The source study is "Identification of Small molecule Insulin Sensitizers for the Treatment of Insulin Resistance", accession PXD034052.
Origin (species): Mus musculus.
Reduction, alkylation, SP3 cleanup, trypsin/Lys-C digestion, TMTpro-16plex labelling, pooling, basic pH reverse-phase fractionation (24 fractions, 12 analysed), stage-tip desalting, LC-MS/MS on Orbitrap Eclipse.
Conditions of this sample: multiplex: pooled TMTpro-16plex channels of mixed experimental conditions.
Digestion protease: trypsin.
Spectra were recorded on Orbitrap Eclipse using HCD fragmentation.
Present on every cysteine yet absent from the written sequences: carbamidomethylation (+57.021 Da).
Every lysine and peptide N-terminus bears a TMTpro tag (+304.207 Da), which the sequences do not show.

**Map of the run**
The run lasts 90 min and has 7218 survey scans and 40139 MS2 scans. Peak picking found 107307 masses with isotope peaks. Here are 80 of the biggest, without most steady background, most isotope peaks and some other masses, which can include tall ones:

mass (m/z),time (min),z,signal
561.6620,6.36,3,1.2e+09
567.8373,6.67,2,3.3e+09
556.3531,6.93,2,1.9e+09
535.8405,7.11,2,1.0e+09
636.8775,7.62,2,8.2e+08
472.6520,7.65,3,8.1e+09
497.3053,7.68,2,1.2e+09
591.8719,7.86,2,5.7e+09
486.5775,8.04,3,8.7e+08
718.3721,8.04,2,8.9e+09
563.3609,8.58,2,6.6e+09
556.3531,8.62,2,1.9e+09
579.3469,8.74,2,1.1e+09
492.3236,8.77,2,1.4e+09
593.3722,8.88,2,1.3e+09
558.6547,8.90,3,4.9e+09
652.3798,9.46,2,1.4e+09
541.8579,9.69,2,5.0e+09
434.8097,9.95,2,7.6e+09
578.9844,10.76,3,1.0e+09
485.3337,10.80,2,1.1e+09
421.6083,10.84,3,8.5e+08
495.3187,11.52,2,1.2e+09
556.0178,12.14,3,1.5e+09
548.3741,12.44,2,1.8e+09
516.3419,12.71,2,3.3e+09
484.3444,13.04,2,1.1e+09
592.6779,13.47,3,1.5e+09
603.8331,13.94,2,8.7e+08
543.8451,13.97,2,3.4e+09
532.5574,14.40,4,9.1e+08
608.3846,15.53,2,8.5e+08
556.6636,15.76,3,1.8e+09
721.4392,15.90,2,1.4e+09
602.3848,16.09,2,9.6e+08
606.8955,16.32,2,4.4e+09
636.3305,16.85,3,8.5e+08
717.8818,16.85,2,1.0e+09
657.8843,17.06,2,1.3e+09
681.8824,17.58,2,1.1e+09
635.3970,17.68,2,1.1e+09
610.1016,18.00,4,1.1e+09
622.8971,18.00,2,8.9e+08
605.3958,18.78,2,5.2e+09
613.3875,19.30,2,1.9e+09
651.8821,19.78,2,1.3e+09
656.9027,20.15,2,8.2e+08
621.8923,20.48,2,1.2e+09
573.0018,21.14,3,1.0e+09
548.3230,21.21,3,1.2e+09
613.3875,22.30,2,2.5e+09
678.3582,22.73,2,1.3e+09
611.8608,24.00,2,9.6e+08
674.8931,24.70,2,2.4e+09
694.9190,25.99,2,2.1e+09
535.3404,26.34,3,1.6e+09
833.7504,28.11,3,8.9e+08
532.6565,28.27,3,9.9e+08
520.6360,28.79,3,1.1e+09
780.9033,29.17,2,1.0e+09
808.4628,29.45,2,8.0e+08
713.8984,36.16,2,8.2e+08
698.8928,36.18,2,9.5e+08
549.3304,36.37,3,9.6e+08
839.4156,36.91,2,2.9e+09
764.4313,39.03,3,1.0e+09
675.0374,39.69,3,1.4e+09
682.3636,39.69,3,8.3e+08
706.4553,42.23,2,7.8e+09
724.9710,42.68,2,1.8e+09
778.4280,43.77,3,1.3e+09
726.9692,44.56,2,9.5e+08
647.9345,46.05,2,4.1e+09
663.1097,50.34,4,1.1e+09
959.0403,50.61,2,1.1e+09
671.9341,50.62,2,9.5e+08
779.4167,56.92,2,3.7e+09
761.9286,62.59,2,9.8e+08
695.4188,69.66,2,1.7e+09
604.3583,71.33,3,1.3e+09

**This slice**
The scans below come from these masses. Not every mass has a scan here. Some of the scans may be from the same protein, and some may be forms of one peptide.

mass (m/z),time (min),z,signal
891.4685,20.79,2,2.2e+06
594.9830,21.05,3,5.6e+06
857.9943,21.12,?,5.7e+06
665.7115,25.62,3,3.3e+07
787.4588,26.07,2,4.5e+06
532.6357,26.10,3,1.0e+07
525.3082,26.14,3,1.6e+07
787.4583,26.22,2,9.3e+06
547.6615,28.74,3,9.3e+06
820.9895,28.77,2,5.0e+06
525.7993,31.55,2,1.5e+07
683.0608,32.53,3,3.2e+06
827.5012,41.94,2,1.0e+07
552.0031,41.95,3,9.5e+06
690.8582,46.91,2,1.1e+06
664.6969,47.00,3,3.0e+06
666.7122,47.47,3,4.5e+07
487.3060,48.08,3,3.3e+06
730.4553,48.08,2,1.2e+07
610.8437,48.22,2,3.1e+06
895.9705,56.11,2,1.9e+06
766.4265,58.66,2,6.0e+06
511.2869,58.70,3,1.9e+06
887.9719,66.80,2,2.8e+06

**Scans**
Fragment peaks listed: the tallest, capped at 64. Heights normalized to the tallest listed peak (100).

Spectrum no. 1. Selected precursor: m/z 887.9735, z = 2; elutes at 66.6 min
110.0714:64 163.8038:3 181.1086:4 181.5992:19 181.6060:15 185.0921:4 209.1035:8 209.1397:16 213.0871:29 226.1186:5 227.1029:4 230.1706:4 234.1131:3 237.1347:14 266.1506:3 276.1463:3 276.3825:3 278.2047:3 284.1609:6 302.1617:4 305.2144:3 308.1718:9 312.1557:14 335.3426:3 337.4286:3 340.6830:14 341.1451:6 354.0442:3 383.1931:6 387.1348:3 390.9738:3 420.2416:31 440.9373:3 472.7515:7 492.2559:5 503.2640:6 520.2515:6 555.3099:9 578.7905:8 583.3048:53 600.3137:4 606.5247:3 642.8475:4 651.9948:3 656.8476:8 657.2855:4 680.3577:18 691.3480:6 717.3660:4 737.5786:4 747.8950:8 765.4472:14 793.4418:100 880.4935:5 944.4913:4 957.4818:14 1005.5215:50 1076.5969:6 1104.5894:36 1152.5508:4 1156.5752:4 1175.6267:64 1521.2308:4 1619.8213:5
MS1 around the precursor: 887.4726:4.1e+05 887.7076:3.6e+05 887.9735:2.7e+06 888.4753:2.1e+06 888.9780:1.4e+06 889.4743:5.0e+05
Peptide candidates:
#1 DYPLPDVAHVTML (99%)
From: Cytochrome c oxidase subunit 4 isoform 1, mitochondrial (Cox4i1, P19783)
Marked peaks: 110.0714 imm(H), 181.1086 int AH-CO, 185.0921 int PD-CO, 209.1035 int AH, 209.1397 int HV-CO, 213.0871 int PD, 237.1347 int HV, 305.2144 whole tag, 308.1718 int VAH, 312.1557 int PDV, 383.1931 int PDVA, 420.2416 b1, 520.2515 int PDVAH, 555.3099 a2, 583.3048 b2, 600.3137 y5, 656.8476 b9(2+), 680.3577 b3, 747.8950 b11-H2O(2+), 765.4472 a4, 793.4418 b4, 1005.5215 b6, 1076.5969 a7, 1104.5894 b7, 1175.6267 b8

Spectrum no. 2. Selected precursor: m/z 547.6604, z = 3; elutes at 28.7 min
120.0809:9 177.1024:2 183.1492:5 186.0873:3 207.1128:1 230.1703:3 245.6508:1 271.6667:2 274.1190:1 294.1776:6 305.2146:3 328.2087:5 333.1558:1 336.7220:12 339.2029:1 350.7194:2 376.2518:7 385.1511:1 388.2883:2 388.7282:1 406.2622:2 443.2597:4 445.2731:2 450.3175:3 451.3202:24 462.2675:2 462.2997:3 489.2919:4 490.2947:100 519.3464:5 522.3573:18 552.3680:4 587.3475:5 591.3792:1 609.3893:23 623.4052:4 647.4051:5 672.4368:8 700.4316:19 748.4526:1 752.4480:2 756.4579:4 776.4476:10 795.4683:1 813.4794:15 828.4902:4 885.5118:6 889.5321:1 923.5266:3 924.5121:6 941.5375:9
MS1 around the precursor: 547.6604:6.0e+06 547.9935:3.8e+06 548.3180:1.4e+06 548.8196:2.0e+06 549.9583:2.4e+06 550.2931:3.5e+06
Peptide candidates:
#1 ANPIQGFSAK (99%)
From: Cytochrome c oxidase subunit 4 isoform 1, mitochondrial (Cox4i1, P19783)
Marked peaks: 120.0809 imm(F), 186.0873 int QG, 305.2146 whole tag, 333.1558 int QGF, 339.2029 int PIQ, 376.2518 b1, 451.3202 y1, 462.2675 y6-H2O(2+), 462.2997 a2, 490.2947 b2, 522.3573 y2, 587.3475 b3, 591.3792 y3-H2O, 609.3893 y3, 672.4368 a4, 700.4316 b4, 756.4579 y4, 795.4683 y5-H2O, 813.4794 y5, 828.4902 b5, 885.5118 b6, 923.5266 y6-H2O, 924.5121 y6-NH3, 941.5375 y6

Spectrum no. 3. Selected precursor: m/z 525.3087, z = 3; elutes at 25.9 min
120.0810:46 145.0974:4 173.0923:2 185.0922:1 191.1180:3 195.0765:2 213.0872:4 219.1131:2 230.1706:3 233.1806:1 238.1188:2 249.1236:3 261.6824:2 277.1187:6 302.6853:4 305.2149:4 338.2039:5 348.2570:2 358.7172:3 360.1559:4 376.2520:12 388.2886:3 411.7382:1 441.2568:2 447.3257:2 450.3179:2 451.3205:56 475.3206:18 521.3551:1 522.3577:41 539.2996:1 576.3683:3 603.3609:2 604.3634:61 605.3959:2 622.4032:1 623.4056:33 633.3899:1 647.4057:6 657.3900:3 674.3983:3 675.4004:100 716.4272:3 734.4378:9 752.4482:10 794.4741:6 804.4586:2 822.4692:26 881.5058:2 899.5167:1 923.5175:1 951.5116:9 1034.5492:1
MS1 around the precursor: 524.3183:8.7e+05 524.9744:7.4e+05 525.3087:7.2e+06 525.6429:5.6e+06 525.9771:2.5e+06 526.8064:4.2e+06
Peptide candidates:
#1 AVEAFETAK (99%)
From: Sorbitol dehydrogenase (Sord, Q64442)
Marked peaks: 120.0810 imm(F), 145.0974 int TA-CO, 173.0923 int TA, 191.1180 int AF-CO, 219.1131 int AF, 249.1236 int FE-CO, 261.6824 y2(2+), 277.1187 int FE, 305.2149 whole tag, 348.2570 a1, 376.2520 b1, 441.2568 y5-H2O(2+), 447.3257 a2, 451.3205 y1, 475.3206 b2, 522.3577 y2, 576.3683 a3, 604.3634 b3, 605.3959 y3-H2O, 623.4056 y3, 647.4057 a4, 657.3900 b4-H2O, 675.4004 b4, 734.4378 y4-H2O, 752.4482 y4, 794.4741 a5, 804.4586 b5-H2O, 822.4692 b5, 881.5058 y5-H2O, 899.5167 y5, 923.5175 a6, 951.5116 b6, 1034.5492 b7-H2O

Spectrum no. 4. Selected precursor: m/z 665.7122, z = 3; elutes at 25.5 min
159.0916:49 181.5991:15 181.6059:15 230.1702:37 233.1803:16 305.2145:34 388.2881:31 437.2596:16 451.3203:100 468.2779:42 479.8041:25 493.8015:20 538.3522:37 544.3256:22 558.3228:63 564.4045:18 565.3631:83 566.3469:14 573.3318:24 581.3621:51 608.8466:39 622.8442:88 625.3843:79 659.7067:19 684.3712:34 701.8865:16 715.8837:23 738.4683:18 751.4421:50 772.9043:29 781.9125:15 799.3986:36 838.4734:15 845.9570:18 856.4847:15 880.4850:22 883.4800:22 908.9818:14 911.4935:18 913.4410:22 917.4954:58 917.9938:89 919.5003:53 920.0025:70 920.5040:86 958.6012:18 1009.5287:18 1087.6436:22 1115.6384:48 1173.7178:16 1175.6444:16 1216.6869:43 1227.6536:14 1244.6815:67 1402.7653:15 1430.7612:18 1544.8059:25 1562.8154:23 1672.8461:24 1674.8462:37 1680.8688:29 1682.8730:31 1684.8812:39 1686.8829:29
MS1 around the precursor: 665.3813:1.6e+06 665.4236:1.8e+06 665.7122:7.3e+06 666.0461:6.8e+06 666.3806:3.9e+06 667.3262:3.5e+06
Peptide candidates:
#1 REPVSLEEWNK (99%)
From: TBC1 domain family member 15 (Tbc1d15, Q9CXF4)
Marked peaks: 159.0916 imm(W), 305.2145 whole tag, 437.2596 b5(2+), 451.3203 y1, 493.8015 b6(2+), 558.3228 b7(2+), 565.3631 y2, 573.3318 b2-NH3, 622.8442 b8(2+), 659.7067 prec-H2O(3+), 715.8837 b9(2+), 751.4421 y3, 772.9043 b10(2+), 856.4847 b5-NH3, 880.4850 y4, 1009.5287 y5, 1087.6436 a7, 1115.6384 b7, 1216.6869 a8, 1227.6536 b8-NH3, 1244.6815 b8, 1402.7653 a9, 1430.7612 b9, 1544.8059 b10

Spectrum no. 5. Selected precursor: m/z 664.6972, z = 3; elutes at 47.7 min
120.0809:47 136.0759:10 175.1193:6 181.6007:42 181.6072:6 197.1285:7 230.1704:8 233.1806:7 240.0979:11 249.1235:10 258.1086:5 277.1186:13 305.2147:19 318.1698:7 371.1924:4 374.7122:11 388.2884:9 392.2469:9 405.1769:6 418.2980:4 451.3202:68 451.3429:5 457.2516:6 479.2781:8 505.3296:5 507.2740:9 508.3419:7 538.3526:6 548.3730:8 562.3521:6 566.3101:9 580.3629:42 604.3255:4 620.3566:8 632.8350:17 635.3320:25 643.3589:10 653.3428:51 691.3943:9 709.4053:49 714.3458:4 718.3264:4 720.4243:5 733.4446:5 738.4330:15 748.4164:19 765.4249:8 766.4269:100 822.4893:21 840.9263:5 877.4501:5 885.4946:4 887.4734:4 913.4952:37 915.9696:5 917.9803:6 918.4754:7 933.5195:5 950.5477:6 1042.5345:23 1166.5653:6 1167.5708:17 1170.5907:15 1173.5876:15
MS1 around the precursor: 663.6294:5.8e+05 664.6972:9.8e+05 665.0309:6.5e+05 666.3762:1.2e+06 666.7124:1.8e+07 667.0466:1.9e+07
Peptide candidates:
#1 SSSSLFEQLEEK (99%)
From: Centrosomal protein of 55 kDa (Cep55, Q8BT07)
Marked peaks: 120.0809 imm(F), 240.0979 int EQ-H2O, 249.1235 int FE-CO, 258.1086 int EQ, 277.1186 int FE, 305.2147 whole tag, 371.1924 int EQL, 392.2469 b1, 405.1769 int FEQ, 451.3202 y1, 479.2781 b2, 562.3521 y2-H2O, 566.3101 b3, 580.3629 y2, 635.3320 b4-H2O, 653.3428 b4, 691.3943 y3-H2O, 709.4053 y3, 738.4330 a5, 748.4164 b5-H2O, 766.4269 b5, 822.4893 y4, 885.4946 a6, 913.4952 b6, 933.5195 y5-NH3, 950.5477 y5, 1042.5345 b7, 1170.5907 b8

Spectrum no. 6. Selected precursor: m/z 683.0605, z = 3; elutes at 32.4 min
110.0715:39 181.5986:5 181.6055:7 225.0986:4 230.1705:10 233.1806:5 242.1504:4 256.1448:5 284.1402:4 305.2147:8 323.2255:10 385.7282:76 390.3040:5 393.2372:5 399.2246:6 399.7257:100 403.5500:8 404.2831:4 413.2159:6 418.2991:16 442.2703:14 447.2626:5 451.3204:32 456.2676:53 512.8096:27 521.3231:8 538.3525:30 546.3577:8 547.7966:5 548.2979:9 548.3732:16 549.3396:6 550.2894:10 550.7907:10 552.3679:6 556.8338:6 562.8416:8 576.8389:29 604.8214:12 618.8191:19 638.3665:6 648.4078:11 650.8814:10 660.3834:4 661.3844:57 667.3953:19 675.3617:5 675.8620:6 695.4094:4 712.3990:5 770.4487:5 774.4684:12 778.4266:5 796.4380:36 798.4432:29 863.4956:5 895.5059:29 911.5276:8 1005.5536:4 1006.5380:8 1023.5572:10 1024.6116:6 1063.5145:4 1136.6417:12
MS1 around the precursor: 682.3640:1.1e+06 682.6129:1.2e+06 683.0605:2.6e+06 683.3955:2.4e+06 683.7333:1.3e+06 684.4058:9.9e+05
Peptide candidates:
#1 IQDHLLQVEESK (99%)
From: Nucleoprotein TPR (Tpr, F6ZDS4)
Marked peaks: 110.0715 imm(H), 242.1504 int LQ, 305.2147 whole tag, 390.3040 a1, 399.7257 b4(2+), 418.2991 b1, 447.2626 b5-H2O(2+), 451.3204 y1, 456.2676 b5(2+), 512.8096 b6(2+), 521.3231 y2-NH3, 538.3525 y2, 546.3577 b2, 576.8389 b7(2+), 661.3844 b3, 667.3953 y3, 770.4487 a4, 778.4266 y4-H2O, 796.4380 y4, 798.4432 b4, 895.5059 y5, 911.5276 b5, 1005.5536 y6-H2O, 1006.5380 y6-NH3, 1023.5572 y6, 1024.6116 b6, 1136.6417 y7

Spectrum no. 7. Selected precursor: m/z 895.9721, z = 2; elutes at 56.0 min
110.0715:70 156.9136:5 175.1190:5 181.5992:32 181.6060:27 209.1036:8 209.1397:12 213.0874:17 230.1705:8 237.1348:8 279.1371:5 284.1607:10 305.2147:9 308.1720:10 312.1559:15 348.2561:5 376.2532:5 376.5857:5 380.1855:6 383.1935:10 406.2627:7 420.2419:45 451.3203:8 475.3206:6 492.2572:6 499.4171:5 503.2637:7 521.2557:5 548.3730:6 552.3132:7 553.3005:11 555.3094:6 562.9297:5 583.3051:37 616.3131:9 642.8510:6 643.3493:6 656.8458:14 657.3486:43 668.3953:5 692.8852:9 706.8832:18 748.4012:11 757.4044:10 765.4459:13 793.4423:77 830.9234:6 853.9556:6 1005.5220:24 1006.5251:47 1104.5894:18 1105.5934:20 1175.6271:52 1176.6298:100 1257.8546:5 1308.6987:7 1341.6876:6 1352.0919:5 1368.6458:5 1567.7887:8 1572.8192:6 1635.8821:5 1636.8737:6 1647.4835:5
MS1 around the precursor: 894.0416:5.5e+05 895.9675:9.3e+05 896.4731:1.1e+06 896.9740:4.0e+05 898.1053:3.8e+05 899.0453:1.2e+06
Against scan 1, the neutral mass is about 16.00 Da heavier. Shared peaks include scan 1's b1, b2, b4, b6, b7, b8 and b9(2+). Moved by the same mass: that scan's y5 to 616.3131.
Peptide candidates:
#1 DYPLPDVAHVTM(+15.99)L (99%)
From: Cytochrome c oxidase subunit 4 isoform 1, mitochondrial (Cox4i1, P19783)
Marked peaks: 110.0715 imm(H), 279.1371 y2, 305.2147 whole tag, 308.1720 int VAH, 312.1559 int PDV, 380.1855 y3, 383.1935 int PDVA, 420.2419 b1, 552.3132 y5-CH4SO, 555.3094 a2, 583.3051 b2, 616.3131 y5, 656.8458 b9(2+), 765.4459 a4, 793.4423 b4, 1005.5220 b6, 1104.5894 b7, 1105.5934 b7 M+1, 1175.6271 b8

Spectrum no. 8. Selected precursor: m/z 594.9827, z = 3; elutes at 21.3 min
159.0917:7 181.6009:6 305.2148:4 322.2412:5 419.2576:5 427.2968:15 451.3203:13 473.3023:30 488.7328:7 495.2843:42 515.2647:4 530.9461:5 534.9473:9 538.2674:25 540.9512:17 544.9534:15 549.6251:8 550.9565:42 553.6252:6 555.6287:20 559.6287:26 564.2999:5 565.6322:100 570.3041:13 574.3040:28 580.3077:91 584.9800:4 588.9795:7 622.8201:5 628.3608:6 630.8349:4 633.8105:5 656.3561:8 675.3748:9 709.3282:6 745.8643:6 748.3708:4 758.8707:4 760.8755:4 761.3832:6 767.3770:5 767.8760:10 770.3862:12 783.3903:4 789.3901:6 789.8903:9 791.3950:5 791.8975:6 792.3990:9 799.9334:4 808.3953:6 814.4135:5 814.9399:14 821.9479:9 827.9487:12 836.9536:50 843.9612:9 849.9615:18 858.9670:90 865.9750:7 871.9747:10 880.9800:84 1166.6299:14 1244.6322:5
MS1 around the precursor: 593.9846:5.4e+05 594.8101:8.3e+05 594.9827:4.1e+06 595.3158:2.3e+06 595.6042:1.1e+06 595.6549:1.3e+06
Peptide candidates:
#1 NQQWLVYDQQR selected as M+1 (25%)
#2 another sequence or form (75%)
From: Centrosomal protein of 55 kDa (Cep55, Q8BT07), if the peptide is right
Marked peaks: 159.0917 imm(W), 305.2148 whole tag, 419.2576 b1, 588.9795 prec-NH3(3+), 675.3748 b3, 709.3282 y5, 808.3953 y6

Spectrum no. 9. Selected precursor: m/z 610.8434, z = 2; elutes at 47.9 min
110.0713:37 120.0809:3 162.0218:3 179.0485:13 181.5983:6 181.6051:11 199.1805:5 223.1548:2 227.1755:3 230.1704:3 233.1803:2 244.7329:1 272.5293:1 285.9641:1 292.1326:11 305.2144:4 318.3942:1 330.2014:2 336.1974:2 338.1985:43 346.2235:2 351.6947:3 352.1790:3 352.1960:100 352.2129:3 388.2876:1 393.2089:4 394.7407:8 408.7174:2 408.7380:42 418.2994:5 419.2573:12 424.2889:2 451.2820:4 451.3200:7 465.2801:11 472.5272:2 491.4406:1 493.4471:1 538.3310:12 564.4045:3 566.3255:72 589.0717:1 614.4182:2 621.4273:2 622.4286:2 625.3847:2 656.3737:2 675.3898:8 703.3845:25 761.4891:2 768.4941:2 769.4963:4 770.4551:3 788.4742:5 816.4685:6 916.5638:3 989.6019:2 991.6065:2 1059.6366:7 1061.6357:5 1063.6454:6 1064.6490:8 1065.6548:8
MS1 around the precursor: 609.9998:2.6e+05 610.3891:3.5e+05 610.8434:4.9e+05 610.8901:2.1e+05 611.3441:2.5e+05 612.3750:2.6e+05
Peptide candidates:
#1 NFHLLLC (95%)
From: TBC1 domain family member 15 (Tbc1d15, Q9CXF4)
Marked peaks: 110.0713 imm(H), 120.0809 imm(F), 179.0485 y1, 199.1805 int LL-CO, 227.1755 int LL, 292.1326 y2, 305.2144 whole tag, 408.7380 b4(2+), 419.2573 b1, 465.2801 b5(2+), 538.3310 a2, 566.3255 b2, 675.3898 a3, 703.3845 b3, 788.4742 a4, 816.4685 b4

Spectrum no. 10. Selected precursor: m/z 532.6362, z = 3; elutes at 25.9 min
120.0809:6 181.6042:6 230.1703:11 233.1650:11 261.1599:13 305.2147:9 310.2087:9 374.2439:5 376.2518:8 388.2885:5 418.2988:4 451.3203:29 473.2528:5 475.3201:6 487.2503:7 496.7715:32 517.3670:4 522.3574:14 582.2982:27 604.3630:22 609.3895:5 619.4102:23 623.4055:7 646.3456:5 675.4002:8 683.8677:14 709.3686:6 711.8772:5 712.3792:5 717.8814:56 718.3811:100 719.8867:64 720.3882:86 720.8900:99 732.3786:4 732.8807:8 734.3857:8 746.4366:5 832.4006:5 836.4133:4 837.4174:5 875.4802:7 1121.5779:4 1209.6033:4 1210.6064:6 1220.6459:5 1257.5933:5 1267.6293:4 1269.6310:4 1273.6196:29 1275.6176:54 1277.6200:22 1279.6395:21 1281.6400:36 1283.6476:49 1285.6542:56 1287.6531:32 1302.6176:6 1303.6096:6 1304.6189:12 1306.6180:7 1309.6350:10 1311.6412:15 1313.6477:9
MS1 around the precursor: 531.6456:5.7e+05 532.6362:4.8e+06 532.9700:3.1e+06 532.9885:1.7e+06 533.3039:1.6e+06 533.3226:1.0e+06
Peptide candidates:
#1 AVEAFETAK and a sodium ion in place of a proton (+21.982 Da), position not fixed by the fragments (40%)
#2 another sequence or form (60%)
From: Sorbitol dehydrogenase (Sord, Q64442), if the peptide is right
Marked peaks: 120.0809 imm(F), 305.2147 whole tag, 376.2518 b1, 451.3203 y1, 475.3201 b2, 496.7715 y6(2+), 522.3574 y2, 604.3630 b3, 623.4055 y3, 675.4002 b4, 1121.5779 y7, 1220.6459 y8

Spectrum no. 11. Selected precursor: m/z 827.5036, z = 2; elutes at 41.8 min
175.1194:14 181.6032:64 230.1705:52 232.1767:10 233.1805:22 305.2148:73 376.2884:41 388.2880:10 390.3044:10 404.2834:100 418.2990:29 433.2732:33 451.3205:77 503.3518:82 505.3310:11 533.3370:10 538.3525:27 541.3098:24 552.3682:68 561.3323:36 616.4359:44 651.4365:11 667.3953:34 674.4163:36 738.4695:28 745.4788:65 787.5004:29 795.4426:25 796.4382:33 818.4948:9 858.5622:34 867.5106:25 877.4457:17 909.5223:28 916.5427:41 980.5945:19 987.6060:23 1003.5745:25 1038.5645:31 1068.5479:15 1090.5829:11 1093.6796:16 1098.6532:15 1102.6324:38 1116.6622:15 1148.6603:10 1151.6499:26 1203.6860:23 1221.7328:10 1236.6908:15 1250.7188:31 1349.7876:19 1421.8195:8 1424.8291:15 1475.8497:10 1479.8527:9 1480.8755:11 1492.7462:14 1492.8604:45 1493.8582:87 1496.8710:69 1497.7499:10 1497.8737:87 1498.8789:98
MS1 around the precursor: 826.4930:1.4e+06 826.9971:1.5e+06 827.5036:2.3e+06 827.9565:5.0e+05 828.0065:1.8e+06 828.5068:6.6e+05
Peptide candidates:
#1 QQLLESLSK (99%)
From: Centrosomal protein of 55 kDa (Cep55, Q8BT07)
Marked peaks: 305.2148 whole tag, 433.2732 b1, 451.3205 y1, 533.3370 a2, 538.3525 y2, 561.3323 b2, 651.4365 y3, 674.4163 b3, 738.4695 y4, 787.5004 b4, 818.4948 prec-H2O(2+), 867.5106 y5, 916.5427 b5, 980.5945 y6, 1003.5745 b6, 1093.6796 y7, 1098.6532 b7-H2O, 1116.6622 b7, 1203.6860 b8, 1221.7328 y8

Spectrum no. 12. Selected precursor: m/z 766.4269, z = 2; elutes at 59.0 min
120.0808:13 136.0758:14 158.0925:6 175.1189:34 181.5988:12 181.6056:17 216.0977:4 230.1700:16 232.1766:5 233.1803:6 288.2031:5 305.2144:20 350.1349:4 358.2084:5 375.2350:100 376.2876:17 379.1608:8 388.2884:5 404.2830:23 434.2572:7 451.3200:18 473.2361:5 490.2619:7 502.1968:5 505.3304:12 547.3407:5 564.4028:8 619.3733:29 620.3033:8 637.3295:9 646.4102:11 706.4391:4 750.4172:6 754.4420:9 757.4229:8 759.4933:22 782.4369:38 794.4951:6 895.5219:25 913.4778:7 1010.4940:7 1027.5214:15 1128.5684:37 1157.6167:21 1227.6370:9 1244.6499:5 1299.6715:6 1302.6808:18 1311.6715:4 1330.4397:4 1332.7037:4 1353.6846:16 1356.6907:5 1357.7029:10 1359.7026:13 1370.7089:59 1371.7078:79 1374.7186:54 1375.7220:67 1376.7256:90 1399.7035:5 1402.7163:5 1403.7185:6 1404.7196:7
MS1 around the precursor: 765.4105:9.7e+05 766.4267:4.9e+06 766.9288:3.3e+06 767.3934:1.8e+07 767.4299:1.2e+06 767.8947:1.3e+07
Peptide candidates:
#1 VTNYIFDSLR (99%)
From: TBC1 domain family member 15 (Tbc1d15, Q9CXF4)
Marked peaks: 120.0808 imm(F), 136.0758 imm(Y), 158.0925 y1-NH3, 175.1189 y1, 216.0977 int TN, 288.2031 y2, 305.2144 whole tag, 350.1349 int FDS, 358.2084 y3-NH3, 375.2350 y3, 376.2876 a1, 379.1608 int TNY, 404.2830 b1, 473.2361 y4-NH3, 490.2619 y4, 505.3304 b2, 619.3733 b3, 620.3033 y5-NH3, 637.3295 y5, 750.4172 y6, 754.4420 a4, 757.4229 prec-H2O(2+), 782.4369 b4, 895.5219 b5, 913.4778 y7, 1010.4940 y8-NH3, 1027.5214 y8, 1128.5684 y9, 1157.6167 b7, 1244.6499 b8

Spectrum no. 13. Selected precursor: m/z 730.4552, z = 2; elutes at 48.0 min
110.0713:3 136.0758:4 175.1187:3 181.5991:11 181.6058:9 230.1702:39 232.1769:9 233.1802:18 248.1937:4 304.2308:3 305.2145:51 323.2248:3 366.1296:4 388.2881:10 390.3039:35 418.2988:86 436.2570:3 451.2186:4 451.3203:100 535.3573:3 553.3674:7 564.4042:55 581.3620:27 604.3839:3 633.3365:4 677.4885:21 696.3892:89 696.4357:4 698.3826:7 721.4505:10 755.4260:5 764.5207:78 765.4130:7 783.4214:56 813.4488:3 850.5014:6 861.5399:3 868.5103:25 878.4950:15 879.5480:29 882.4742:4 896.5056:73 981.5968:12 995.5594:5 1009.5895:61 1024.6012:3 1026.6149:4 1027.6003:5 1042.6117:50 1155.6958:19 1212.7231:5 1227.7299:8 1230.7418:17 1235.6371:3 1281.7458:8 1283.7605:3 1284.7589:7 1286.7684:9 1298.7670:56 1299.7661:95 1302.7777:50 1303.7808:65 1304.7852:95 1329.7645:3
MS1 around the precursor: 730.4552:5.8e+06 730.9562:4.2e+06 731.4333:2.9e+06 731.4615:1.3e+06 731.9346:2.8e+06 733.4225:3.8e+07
Peptide candidates:
#1 LYDSLLK (99%)
From: Centrosomal protein of 55 kDa (Cep55, Q8BT07)
Marked peaks: 136.0758 imm(Y), 305.2145 whole tag, 366.1296 int YDS, 390.3039 a1, 418.2988 b1, 451.3203 y1, 553.3674 a2, 564.4042 y2, 581.3620 b2, 677.4885 y3, 696.3892 b3, 721.4505 prec-H2O(2+), 755.4260 a4, 764.5207 y4, 765.4130 b4-H2O, 783.4214 b4, 861.5399 y5-H2O, 868.5103 a5, 878.4950 b5-H2O, 879.5480 y5, 896.5056 b5, 981.5968 a6, 1009.5895 b6, 1024.6012 y6-H2O, 1042.6117 y6

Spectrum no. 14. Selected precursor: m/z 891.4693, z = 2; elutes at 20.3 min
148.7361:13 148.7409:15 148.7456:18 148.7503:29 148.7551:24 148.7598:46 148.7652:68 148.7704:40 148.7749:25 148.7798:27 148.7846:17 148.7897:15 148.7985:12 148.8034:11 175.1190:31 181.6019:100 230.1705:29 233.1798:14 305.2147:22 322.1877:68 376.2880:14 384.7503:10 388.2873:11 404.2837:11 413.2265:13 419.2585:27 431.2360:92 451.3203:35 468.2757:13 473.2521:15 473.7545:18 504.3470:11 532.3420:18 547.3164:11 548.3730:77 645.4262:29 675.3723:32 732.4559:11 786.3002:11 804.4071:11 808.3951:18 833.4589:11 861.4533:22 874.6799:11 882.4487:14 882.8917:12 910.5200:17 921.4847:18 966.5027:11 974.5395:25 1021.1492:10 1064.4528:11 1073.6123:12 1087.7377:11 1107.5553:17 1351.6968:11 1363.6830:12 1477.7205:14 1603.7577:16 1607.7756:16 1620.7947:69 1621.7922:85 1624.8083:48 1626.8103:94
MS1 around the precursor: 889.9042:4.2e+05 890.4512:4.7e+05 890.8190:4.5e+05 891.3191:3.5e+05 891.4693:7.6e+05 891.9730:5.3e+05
Peptide candidates:
#1 NQQWLVYDQQR (99%)
From: Centrosomal protein of 55 kDa (Cep55, Q8BT07)
Marked peaks: 175.1190 y1, 305.2147 whole tag, 413.2265 y3-H2O, 419.2585 b1, 431.2360 y3, 547.3164 b2, 675.3723 b3, 808.3951 y6, 833.4589 a4, 861.4533 b4, 921.4847 y7, 974.5395 b5, 1073.6123 b6, 1107.5553 y8, 1351.6968 b8, 1363.6830 y10

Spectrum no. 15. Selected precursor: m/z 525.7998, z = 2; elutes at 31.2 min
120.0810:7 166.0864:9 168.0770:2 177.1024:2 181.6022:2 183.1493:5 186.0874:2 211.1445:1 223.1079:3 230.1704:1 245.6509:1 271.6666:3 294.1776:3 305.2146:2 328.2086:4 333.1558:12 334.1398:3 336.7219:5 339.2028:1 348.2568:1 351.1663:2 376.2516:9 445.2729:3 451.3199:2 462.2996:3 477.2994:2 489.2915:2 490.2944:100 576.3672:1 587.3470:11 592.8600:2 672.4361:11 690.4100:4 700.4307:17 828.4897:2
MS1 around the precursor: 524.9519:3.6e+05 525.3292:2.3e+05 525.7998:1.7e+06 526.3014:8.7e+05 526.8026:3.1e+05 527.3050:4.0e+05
Compared with scan 2, this peptide measures about 590.37 Da lighter. Shared peaks include that scan's b1, b2, b3, b4 and b5. Moved by the same mass: scan 2's y4 to 166.0864 (y1 here), y5 to 223.1079 (y2 here), y6 to 351.1663 (y3 here).
Peptide candidates:
#1 ANPIQGF (99%)
From: Cytochrome c oxidase subunit 4 isoform 1, mitochondrial (Cox4i1, P19783)
Marked peaks: 120.0810 imm(F), 166.0864 y1, 183.1493 int PI-CO, 186.0874 int QG, 211.1445 int PI, 223.1079 y2, 305.2146 whole tag, 333.1558 y3-H2O, 334.1398 y3-NH3, 339.2028 int PIQ, 348.2568 a1, 351.1663 y3, 376.2516 b1, 462.2996 a2, 490.2944 b2, 587.3470 b3, 672.4361 a4, 700.4307 b4, 828.4897 b5

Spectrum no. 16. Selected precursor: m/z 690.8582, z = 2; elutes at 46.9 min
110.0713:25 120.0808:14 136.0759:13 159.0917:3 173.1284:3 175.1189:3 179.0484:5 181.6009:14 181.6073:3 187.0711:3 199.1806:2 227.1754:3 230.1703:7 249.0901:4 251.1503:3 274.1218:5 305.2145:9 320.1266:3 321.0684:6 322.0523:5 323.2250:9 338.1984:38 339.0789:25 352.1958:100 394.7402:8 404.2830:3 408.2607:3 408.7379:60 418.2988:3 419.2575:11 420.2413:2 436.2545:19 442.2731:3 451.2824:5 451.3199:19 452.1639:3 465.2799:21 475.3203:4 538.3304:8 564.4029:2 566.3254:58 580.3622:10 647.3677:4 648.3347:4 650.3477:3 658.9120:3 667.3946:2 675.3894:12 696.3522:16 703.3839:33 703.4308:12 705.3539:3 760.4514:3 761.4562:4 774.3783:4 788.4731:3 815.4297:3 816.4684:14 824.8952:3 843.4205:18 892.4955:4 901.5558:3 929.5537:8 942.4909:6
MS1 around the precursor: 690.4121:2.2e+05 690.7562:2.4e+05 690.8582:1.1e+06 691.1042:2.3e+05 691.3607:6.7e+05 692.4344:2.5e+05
Relative to scan 9, the neutral mass is about 160.03 Da heavier. Shared peaks include that scan's b1, b2, b3, b4, b4(2+), b5(2+) and y1. Shifted by that mass: scan 9's y2 to 452.1639 (y3 here).
Peptide candidates:
#1 NFHLLLCC (99%)
From: TBC1 domain family member 15 (Tbc1d15, Q9CXF4)
Marked peaks: 110.0713 imm(H), 120.0808 imm(F), 179.0484 y1, 199.1806 int LL-CO, 227.1754 int LL, 251.1503 int HL, 274.1218 int LC, 305.2145 whole tag, 321.0684 y2-H2O, 339.0789 y2, 408.7379 b4(2+), 419.2575 b1, 452.1639 y3, 465.2799 b5(2+), 538.3304 a2, 566.3254 b2, 675.3894 a3, 703.3839 b3, 788.4731 a4, 816.4684 b4, 901.5558 a5, 929.5537 b5

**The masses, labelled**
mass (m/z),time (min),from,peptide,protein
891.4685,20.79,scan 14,NQQWLVYDQQR,Cep55
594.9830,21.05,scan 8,NQQWLVYDQQR selected as M+1 (only a guess),"Cep55, if the peptide is right"
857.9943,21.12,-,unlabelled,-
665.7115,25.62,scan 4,REPVSLEEWNK,Tbc1d15
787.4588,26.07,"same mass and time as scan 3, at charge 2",AVEAFETAK,Sord
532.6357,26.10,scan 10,AVEAFETAK with a sodium ion in place of a proton (+21.982 Da) (unlocalised) (only a guess),"Sord, if the peptide is right"
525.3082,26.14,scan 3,AVEAFETAK,Sord
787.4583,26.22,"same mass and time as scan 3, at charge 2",AVEAFETAK,Sord
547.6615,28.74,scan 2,ANPIQGFSAK,Cox4i1
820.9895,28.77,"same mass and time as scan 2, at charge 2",ANPIQGFSAK,Cox4i1
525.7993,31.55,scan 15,ANPIQGF,Cox4i1
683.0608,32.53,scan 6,IQDHLLQVEESK,Tpr
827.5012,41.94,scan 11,QQLLESLSK,Cep55
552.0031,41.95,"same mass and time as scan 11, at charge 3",QQLLESLSK,Cep55
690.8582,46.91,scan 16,NFHLLLCC,Tbc1d15
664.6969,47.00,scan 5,SSSSLFEQLEEK,Cep55
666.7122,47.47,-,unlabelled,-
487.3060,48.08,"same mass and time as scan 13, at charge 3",LYDSLLK,Cep55
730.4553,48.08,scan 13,LYDSLLK,Cep55
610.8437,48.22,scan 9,NFHLLLC,Tbc1d15
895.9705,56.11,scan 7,DYPLPDVAHVTM(+15.99)L,Cox4i1
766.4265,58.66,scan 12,VTNYIFDSLR,Tbc1d15
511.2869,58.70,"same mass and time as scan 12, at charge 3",VTNYIFDSLR,Tbc1d15
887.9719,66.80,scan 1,DYPLPDVAHVTML,Cox4i1

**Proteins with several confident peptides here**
- Scans 1, 2, 7 and 15: 3 peptides of Cytochrome c oxidase subunit 4 isoform 1, mitochondrial (Cox4i1, P19783). These scans cover residues 43-55 and 150-159 of its 169 residues.
- Scans 4, 9, 12 and 16: 4 peptides of TBC1 domain family member 15 (Tbc1d15, Q9CXF4). These scans cover residues 236-245, 297-307 and 543-550 of its 671 residues.
- Scans 5, 11, 13 and 14: 4 peptides of Centrosomal protein of 55 kDa (Cep55, Q8BT07). These scans cover residues 96-107, 115-123, 181-191 and 334-340 of its 462 residues. Scan 8 may belong here too.